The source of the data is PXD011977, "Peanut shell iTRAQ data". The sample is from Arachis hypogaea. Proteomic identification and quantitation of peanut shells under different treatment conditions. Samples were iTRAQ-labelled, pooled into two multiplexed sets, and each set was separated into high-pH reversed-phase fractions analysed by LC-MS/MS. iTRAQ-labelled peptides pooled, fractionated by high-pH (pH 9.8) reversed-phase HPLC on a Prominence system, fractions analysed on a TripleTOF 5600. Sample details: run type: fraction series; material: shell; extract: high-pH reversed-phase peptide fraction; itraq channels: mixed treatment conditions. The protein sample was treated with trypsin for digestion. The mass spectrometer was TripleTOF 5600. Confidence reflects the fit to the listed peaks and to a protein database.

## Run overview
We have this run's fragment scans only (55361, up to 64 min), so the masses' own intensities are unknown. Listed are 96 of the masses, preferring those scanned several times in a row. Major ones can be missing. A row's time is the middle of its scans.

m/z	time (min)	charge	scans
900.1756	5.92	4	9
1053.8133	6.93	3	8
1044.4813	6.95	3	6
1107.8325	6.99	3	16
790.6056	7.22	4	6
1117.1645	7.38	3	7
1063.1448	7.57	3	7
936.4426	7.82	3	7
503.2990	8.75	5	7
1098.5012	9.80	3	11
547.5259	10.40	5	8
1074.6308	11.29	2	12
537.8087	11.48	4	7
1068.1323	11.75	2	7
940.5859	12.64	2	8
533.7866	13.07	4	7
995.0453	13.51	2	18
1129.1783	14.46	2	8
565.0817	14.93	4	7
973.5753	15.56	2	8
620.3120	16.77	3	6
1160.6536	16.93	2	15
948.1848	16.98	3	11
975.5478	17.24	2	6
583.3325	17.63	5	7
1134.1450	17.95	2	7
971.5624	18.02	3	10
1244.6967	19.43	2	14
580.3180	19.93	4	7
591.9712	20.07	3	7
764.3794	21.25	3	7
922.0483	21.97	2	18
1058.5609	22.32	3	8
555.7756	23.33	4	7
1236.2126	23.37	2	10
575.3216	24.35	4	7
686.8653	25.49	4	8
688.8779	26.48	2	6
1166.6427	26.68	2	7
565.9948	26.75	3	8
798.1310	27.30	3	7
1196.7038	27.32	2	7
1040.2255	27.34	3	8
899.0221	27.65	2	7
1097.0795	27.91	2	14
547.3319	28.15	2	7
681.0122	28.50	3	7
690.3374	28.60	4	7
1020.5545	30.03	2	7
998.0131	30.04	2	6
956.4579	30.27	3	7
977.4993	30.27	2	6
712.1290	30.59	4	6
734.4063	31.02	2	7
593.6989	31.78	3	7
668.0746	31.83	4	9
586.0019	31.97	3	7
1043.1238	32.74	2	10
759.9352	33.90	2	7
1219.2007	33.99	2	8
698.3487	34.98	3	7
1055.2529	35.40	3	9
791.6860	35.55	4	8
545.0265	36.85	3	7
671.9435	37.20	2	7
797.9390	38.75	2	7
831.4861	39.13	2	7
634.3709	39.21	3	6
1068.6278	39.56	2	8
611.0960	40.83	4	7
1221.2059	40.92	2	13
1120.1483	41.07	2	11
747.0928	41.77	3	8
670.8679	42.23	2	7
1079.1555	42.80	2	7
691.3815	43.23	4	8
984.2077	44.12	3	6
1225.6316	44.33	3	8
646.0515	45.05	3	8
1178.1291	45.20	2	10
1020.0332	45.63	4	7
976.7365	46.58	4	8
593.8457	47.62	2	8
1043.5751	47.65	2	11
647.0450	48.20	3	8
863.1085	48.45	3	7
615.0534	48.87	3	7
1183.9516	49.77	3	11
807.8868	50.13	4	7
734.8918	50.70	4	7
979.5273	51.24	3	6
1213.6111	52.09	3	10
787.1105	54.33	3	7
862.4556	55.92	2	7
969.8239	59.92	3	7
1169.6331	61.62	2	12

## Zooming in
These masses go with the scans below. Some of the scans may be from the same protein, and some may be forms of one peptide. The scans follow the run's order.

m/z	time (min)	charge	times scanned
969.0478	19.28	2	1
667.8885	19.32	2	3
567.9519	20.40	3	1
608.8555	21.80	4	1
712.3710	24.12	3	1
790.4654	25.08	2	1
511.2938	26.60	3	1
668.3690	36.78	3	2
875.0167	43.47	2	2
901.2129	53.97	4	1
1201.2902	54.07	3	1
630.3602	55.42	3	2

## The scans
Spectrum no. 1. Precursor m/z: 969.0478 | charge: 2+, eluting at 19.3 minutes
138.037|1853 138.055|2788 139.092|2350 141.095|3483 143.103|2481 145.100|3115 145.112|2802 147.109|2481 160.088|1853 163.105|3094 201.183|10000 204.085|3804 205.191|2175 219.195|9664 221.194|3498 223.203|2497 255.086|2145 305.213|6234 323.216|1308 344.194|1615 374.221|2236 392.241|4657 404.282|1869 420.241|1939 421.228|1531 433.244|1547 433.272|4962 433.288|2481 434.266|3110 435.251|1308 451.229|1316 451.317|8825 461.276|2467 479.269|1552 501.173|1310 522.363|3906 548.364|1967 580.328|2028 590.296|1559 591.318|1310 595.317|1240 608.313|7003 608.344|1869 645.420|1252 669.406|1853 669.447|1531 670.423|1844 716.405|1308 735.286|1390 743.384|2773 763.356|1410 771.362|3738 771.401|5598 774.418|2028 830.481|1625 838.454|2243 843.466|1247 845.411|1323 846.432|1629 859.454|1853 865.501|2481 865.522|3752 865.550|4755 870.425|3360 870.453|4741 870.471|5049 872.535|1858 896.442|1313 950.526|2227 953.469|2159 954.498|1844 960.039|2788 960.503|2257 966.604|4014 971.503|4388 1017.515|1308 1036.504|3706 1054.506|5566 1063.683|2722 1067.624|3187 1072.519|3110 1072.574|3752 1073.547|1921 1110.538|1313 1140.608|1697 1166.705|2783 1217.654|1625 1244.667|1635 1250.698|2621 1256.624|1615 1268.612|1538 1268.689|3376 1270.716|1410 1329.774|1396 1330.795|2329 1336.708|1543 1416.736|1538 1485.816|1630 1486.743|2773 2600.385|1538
Rank 1: [+304.2054]-SSEYVTTPVFAK[+304.2054] (prob. 0.99)
Marked peaks: cleaved tag at 305.213, int PVF at 344.194, b1 at 392.241, y1 at 451.317, b2 at 479.269, y2 at 522.363, a3 at 580.328, b3 at 608.313, y5 at 865.550, b5 at 870.453, b6-H2O at 953.469, parent-H2O^2 at 960.039, y6 at 966.604, b6 at 971.503, y7 at 1067.624, y8 at 1166.705, b9 at 1268.689, y9 at 1329.774

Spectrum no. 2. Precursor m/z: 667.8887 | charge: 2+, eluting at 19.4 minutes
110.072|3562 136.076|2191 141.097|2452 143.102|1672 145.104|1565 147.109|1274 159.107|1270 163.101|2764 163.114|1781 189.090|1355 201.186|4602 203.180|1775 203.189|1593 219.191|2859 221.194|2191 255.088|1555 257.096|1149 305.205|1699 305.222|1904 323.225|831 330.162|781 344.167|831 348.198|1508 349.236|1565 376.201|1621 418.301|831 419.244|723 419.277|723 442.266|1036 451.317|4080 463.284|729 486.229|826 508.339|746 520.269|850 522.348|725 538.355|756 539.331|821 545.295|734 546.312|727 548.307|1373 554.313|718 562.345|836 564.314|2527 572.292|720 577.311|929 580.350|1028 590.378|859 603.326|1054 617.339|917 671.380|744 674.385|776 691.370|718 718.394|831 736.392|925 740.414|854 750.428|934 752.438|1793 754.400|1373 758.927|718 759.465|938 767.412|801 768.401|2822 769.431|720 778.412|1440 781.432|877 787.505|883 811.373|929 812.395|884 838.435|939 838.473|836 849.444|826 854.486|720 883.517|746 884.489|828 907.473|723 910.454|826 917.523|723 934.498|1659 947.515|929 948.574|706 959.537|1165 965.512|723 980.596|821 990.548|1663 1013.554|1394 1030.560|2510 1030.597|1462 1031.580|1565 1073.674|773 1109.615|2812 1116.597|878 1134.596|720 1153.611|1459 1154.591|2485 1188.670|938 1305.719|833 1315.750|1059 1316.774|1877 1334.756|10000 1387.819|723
Rank 1: not identified

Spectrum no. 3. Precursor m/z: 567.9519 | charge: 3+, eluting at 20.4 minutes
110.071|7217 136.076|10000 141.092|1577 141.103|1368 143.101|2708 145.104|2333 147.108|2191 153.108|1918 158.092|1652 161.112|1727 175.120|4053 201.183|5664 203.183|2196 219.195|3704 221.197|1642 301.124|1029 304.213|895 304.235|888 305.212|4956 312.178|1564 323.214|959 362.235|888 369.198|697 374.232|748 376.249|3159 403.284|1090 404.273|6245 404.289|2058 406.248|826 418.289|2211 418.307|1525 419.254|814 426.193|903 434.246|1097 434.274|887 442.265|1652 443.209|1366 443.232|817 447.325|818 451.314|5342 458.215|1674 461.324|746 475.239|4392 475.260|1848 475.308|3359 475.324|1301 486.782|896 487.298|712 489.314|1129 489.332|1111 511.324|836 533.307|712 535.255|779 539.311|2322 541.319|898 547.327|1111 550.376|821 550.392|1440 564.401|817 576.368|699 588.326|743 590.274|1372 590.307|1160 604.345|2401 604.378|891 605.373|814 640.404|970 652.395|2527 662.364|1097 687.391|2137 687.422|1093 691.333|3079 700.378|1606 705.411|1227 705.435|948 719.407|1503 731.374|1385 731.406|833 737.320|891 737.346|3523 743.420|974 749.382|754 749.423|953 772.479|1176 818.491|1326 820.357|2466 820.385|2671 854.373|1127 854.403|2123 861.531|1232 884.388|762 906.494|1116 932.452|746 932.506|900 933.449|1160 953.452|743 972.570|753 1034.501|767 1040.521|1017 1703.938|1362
Rank 1: [+304.2054]-VAETLM[+15.9949]FDYHR (prob. 0.98)
Marked peaks: imm. H at 110.071, imm. Y at 136.076, y1-NH3 at 158.092, y1 at 175.120, cleaved tag at 305.212, y2 at 312.178, b1 at 404.273, a2 at 447.325, y3-NH3 at 458.215, y3 at 475.239, b2 at 475.324, a3 at 576.368, y4 at 590.274, b4-H2O at 687.391, b4 at 705.411, y5 at 737.346, b5 at 818.491, y6 at 884.388

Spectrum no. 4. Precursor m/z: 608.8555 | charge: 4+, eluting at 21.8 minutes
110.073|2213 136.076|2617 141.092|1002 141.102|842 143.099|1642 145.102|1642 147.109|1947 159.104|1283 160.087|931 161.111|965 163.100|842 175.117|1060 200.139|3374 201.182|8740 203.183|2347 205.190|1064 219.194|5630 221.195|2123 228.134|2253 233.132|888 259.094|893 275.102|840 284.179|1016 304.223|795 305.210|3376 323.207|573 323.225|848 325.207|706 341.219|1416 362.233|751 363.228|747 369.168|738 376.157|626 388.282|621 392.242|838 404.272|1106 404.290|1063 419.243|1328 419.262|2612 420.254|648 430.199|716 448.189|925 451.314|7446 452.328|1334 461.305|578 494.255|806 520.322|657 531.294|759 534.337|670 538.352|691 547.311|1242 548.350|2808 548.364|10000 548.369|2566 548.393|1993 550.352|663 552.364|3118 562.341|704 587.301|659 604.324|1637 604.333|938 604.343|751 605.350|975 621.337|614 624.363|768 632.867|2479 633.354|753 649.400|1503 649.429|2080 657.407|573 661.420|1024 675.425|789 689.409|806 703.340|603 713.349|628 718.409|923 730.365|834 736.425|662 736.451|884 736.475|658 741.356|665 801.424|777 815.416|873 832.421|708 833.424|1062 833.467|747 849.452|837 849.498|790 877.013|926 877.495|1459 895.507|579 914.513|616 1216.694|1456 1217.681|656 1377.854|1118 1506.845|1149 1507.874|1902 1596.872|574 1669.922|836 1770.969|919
Rank 1: [+304.2054]-NQGLDK[+304.2054]LEYTLPK[+304.2054] as its M+1 isotope (prob. 0.99)
Marked peaks: imm. Y at 136.076, cleaved tag at 305.210, b1 at 419.262, y1 at 451.314, b2 at 547.311, y2 at 548.369, b3-NH3 at 587.301, b3 at 604.333, parent-NH3^4 at 604.343, b6-NH3^2 at 624.363, b6^2 at 632.867, int K[+304.2054]LE at 675.425, b7^2 at 689.409, b5-NH3 at 815.416, y9-NH3^2 at 849.498, b10-NH3^2 at 877.495, b7 at 1377.854, b8 at 1506.845, b9 at 1669.922, b10 at 1770.969

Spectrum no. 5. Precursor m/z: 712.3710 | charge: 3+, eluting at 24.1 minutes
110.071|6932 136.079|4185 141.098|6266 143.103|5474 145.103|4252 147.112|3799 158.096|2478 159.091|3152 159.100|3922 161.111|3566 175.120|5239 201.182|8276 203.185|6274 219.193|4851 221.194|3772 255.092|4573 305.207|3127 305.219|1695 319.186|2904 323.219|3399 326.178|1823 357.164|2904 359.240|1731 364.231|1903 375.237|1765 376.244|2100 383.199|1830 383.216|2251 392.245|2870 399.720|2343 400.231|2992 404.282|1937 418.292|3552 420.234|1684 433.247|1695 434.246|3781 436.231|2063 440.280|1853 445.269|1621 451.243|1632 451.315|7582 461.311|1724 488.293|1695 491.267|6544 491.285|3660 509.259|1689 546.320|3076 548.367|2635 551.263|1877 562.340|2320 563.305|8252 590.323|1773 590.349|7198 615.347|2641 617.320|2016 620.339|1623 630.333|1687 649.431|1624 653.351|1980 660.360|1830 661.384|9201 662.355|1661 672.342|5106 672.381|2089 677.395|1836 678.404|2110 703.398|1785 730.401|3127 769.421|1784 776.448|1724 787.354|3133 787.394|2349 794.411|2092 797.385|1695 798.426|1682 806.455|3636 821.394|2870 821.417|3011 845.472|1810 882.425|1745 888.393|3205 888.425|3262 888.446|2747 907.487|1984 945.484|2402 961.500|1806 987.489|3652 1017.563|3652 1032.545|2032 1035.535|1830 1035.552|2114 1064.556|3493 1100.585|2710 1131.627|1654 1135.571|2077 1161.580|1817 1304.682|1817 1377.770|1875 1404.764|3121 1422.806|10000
Rank 1: [+304.2054]-ADVAC[+57.0215]LTIVTDGGSAGPAR (prob. 0.99)
Marked peaks: y1 at 175.120, y3-NH3 at 326.178, y4-NH3 at 383.199, y4 at 400.231, b2 at 491.285, b3 at 590.349, b4 at 661.384, y8 at 672.342, b5 at 821.417, y10 at 888.425, y11 at 987.489, b7 at 1035.552, y12 at 1100.585

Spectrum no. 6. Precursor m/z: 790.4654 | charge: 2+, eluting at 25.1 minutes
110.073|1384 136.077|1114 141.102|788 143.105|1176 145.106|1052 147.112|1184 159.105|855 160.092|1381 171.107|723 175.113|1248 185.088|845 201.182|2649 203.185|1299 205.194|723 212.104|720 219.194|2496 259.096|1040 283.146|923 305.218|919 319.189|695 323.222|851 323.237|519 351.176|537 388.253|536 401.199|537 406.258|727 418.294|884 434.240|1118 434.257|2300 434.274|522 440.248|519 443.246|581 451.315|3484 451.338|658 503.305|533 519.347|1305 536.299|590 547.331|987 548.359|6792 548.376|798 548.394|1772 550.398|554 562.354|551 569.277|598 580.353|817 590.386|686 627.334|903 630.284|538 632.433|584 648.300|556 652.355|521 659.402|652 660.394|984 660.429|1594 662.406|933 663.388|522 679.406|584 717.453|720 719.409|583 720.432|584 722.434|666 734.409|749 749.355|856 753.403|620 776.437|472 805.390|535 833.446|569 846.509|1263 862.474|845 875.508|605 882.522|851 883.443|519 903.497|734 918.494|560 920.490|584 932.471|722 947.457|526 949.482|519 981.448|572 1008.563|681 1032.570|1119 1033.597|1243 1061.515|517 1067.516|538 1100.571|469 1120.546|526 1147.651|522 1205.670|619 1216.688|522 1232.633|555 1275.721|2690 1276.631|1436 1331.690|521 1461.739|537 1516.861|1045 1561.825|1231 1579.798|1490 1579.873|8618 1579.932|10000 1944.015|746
Rank 1: [+304.2054]-ELLGWEPK[+304.2054] (prob. 0.95)
Marked peaks: a1 at 406.258, b1 at 434.257, y1 at 451.315, a2 at 519.347, b2 at 547.331, y2 at 548.376, a3 at 632.433, y3-H2O at 659.402, y3-NH3 at 660.394, b3 at 660.429, b4 at 717.453, y5-NH3 at 903.497, b6 at 1032.570, y6 at 1033.597, parent at 1579.932

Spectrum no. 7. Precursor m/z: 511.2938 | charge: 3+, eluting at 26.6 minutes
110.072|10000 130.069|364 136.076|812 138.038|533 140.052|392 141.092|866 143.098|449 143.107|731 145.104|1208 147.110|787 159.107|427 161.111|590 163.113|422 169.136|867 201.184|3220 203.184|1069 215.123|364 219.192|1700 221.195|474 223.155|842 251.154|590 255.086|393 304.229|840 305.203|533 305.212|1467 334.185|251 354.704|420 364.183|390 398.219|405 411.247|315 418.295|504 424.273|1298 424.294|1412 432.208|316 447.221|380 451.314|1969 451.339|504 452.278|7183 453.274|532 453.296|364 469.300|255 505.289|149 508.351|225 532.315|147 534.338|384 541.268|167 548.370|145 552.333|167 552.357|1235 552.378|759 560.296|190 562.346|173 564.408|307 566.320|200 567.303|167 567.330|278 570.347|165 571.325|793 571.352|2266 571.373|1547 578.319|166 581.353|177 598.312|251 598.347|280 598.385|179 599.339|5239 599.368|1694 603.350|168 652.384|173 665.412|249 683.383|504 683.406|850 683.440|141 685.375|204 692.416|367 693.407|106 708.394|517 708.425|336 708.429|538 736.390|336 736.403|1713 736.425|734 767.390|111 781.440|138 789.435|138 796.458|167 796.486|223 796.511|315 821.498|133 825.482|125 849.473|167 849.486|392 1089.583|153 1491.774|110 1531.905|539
Rank 1: not identified

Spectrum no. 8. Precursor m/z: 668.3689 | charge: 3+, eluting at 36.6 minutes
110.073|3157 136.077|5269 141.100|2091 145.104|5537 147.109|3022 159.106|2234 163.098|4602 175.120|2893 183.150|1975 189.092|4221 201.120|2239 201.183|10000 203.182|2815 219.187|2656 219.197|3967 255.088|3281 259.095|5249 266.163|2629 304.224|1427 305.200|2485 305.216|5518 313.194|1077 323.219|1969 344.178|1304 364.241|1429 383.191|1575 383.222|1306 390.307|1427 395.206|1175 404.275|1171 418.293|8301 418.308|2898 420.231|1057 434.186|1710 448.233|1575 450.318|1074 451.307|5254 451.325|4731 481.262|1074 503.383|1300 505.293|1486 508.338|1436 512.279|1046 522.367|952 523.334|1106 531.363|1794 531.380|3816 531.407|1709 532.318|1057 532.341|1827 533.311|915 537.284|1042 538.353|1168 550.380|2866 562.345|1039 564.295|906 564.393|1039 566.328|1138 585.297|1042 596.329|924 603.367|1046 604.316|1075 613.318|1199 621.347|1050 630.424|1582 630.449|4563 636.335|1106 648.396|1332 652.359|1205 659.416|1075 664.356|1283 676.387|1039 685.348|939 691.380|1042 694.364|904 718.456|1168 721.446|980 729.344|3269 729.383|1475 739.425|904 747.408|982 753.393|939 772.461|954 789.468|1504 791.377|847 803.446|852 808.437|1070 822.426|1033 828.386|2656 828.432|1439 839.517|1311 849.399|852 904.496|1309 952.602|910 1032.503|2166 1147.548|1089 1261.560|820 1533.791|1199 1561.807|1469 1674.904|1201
Rank 1: [+304.2054]-LLVLGGNGFVGSHIC[+57.0215]R (prob. 0.80)
Marked peaks: imm. H at 110.073, y1 at 175.120, b1 at 418.293, y3 at 448.233, a2 at 503.383, b2 at 531.380, y4 at 585.297, b3 at 630.449, y6 at 729.344, y9 at 1032.503

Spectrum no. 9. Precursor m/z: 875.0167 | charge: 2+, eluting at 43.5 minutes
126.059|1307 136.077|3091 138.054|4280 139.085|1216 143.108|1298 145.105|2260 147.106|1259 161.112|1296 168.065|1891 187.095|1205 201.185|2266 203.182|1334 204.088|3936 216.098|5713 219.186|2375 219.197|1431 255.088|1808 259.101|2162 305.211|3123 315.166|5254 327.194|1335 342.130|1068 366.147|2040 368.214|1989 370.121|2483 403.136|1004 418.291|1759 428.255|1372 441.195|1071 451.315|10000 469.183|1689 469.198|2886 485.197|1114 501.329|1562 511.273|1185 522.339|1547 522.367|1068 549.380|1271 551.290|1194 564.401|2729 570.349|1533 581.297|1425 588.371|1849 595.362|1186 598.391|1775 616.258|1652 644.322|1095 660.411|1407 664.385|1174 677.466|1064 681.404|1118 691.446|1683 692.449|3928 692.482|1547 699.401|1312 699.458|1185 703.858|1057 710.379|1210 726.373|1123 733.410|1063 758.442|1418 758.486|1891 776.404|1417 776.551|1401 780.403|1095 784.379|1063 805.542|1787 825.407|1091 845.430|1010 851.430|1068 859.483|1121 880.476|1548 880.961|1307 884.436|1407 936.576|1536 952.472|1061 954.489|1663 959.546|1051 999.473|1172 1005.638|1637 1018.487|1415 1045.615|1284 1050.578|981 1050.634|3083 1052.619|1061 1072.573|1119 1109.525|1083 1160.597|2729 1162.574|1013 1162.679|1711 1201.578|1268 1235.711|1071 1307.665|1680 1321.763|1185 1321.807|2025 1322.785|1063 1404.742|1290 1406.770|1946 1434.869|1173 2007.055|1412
Rank 1: TNVIGTLNMLGLAK[+304.2054] (prob. 0.95)
Marked peaks: b2 at 216.098, cleaved tag at 305.211, b3 at 315.166, b4 at 428.255, y1 at 451.315, b7-H2O at 681.404, y4 at 692.449, b7 at 699.401, y5 at 805.542, y6 at 936.576, y7 at 1050.634, y10 at 1321.763, y11 at 1434.869

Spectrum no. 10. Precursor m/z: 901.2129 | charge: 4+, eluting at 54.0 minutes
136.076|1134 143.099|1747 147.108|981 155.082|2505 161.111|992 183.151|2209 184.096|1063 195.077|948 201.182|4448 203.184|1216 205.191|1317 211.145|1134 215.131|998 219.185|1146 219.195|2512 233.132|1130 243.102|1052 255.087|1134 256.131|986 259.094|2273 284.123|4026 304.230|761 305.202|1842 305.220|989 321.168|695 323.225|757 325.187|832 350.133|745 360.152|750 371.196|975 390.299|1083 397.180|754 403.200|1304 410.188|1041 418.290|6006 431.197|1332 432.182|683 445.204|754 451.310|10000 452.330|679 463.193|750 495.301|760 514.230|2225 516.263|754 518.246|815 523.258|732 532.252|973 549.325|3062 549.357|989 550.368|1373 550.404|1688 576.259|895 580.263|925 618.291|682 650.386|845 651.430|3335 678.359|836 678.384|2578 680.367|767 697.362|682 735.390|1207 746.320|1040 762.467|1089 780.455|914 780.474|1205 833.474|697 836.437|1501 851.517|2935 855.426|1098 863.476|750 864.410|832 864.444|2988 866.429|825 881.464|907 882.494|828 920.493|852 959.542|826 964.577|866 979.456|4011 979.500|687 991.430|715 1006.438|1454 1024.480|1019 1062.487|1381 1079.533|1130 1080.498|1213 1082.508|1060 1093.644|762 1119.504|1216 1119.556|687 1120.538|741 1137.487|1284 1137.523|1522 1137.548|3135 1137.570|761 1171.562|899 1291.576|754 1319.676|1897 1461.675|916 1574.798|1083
Rank 1: [+304.2054]-LMEGEN[+0.9840]TGPINIGNPGEFTMTELAETVK[+304.2054] (prob. 0.85)
Marked peaks: int TGP at 256.131, int PGE at 284.123, int PIN at 325.187, a1 at 390.299, b1 at 418.290, y1 at 451.310, a3 at 650.386, y3 at 651.430, b3 at 678.384, b4 at 735.390, y4-H2O at 762.467, y4 at 780.474, y5 at 851.517, b5 at 864.444, b6 at 979.456, b7-H2O at 1062.487, b7 at 1080.498, y7 at 1093.644, y18-NH3^2 at 1119.556, b8 at 1137.548, b12 at 1574.798

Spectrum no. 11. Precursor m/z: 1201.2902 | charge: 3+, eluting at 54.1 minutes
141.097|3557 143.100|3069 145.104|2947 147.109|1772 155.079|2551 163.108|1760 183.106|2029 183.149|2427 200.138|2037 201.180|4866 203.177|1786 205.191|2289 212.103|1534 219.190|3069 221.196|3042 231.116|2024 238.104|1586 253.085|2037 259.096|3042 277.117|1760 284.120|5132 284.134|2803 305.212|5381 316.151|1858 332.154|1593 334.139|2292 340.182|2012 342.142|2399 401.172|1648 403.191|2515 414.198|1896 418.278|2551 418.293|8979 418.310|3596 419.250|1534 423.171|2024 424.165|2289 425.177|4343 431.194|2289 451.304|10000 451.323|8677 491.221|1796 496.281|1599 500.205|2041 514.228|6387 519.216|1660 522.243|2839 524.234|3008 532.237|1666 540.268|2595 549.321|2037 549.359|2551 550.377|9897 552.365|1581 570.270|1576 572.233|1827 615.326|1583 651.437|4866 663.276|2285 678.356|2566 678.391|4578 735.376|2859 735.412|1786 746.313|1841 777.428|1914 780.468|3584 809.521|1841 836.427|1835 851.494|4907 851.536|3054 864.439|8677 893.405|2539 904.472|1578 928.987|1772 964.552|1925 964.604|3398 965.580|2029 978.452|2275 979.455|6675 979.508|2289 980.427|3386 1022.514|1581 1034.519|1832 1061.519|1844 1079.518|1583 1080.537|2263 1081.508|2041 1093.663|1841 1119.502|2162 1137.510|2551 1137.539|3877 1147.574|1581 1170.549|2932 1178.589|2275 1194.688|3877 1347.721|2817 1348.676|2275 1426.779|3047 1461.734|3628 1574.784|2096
Same neutral mass as scan 10, at another charge and at about the same time. The peaks in common include that scan's b1, b3, b5, b6, b8, b12, y3 and y4.
Rank 1: [+304.2054]-LMEGEN[+0.9840]TGPINIGNPGEFTMTELAETVK[+304.2054] (prob. 0.65); [+304.2054]-LMEGENTGPIN[+0.9840]IGNPGEFTMTELAETVK[+304.2054] (prob. 0.25)
Marked peaks for the leading candidate: cleaved tag at 305.212, int GEF at 334.139, b1 at 418.293, int PGEF at 431.194, y1 at 451.323, int PGEFT at 532.237, y2 at 550.377, y3 at 651.437, b3 at 678.391, b4 at 735.412, y4 at 780.468, b5 at 864.439, y14^2 at 928.987, y6 at 964.604, b6 at 979.455, b7 at 1080.537, b8 at 1137.539, y8 at 1194.688, y10 at 1426.779, b11 at 1461.734, b12 at 1574.784

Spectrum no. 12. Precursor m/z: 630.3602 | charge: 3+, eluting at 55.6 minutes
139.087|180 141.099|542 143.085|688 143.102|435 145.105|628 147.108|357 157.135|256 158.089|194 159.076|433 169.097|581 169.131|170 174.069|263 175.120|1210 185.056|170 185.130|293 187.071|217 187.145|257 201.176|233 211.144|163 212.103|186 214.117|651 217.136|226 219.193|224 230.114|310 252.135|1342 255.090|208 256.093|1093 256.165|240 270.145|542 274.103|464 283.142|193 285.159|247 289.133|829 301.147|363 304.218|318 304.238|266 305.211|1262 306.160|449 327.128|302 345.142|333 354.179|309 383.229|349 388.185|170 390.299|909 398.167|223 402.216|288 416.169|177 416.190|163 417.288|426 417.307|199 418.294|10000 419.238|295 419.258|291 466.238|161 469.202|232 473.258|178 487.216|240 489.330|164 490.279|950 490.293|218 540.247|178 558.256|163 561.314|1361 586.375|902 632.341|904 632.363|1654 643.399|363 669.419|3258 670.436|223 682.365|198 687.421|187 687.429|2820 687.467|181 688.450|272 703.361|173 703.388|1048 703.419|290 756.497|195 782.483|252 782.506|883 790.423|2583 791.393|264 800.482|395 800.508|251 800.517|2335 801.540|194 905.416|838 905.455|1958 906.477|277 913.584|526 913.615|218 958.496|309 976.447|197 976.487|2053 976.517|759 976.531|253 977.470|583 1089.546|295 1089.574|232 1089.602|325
Rank 1: [+304.2054]-IPATLIADSAAAALMR (prob. 0.99)
Marked peaks: int IA-CO at 157.135, int SA at 159.076, int PA at 169.097, y1 at 175.120, int IA at 185.130, int AD at 187.071, int SAA-H2O at 212.103, int AAA at 214.117, int SAA at 230.114, int PAT-H2O at 252.135, int ADS-H2O at 256.093, int AAL at 256.165, int PAT at 270.145, int ADS at 274.103, y2-NH3 at 289.133, int SAAA at 301.147, cleaved tag at 305.211, y2 at 306.160, int ADSA at 345.142, int PATL at 383.229, a1 at 390.299, y3-NH3 at 402.216, b1 at 418.294, y3 at 419.238, y4-NH3 at 473.258, y4 at 490.279, y5 at 561.314, b3 at 586.375, y6 at 632.363, b4-H2O at 669.419, b4 at 687.429, y7 at 703.388, b5-H2O at 782.506, y8 at 790.423, b5 at 800.517, y9 at 905.455, b6 at 913.615, y10-H2O at 958.496, y10 at 976.487, y11 at 1089.574

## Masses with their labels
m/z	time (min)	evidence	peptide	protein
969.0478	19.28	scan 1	[+304.2054]-SSEYVTTPVFAK[+304.2054]	Peptidase A1 domain-containing protein (A0A445CRD5)
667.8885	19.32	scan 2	unknown	-
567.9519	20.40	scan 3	[+304.2054]-VAETLM[+15.9949]FDYHR	UDP-glucuronate decarboxylase (A0A445A9Z7)
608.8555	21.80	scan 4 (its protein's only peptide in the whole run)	[+304.2054]-NQGLDK[+304.2054]LEYTLPK[+304.2054] as its M+1 isotope	DUF5110 domain-containing protein (A0A444WVB5) (rests on one peptide)
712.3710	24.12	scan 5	[+304.2054]-ADVAC[+57.0215]LTIVTDGGSAGPAR	Peptidase A1 domain-containing protein (A0A445CRD5)
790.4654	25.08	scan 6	[+304.2054]-ELLGWEPK[+304.2054]	UDP-glucuronate decarboxylase (A0A445A9Z7)
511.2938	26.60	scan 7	unknown	-
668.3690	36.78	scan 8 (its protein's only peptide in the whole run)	[+304.2054]-LLVLGGNGFVGSHIC[+57.0215]R (uncertain)	NAD(P)-binding domain-containing protein (A0A444X673), if the peptide is right (rests on one peptide)
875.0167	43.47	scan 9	TNVIGTLNMLGLAK[+304.2054]	UDP-glucuronate decarboxylase (A0A445A9Z7)
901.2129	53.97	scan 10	[+304.2054]-LMEGEN[+0.9840]TGPINIGNPGEFTMTELAETVK[+304.2054]	UDP-glucuronate decarboxylase (A0A445A9Z7)
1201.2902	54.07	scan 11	[+304.2054]-LMEGEN[+0.9840]TGPINIGNPGEFTMTELAETVK[+304.2054] (uncertain)	UDP-glucuronate decarboxylase (A0A445A9Z7)
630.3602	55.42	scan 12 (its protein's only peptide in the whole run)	[+304.2054]-IPATLIADSAAAALMR	Methylthioribose-1-phosphate isomerase (A0A445C039) (rests on one peptide)

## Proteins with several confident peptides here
- Scans 1 and 5: 2 peptides of Peptidase A1 domain-containing protein (Ahy_A06g028668, A0A445CRD5). These scans cover residues 73-84 and 416-434 of its 472 residues.
- Scans 3, 6, 9, 10 and 11: 4 peptides of UDP-glucuronate decarboxylase (Ahy_B03g068404, A0A445A9Z7). These scans cover residues 881-894, 940-950, 1015-1042 and 1073-1080 of its 1457 residues.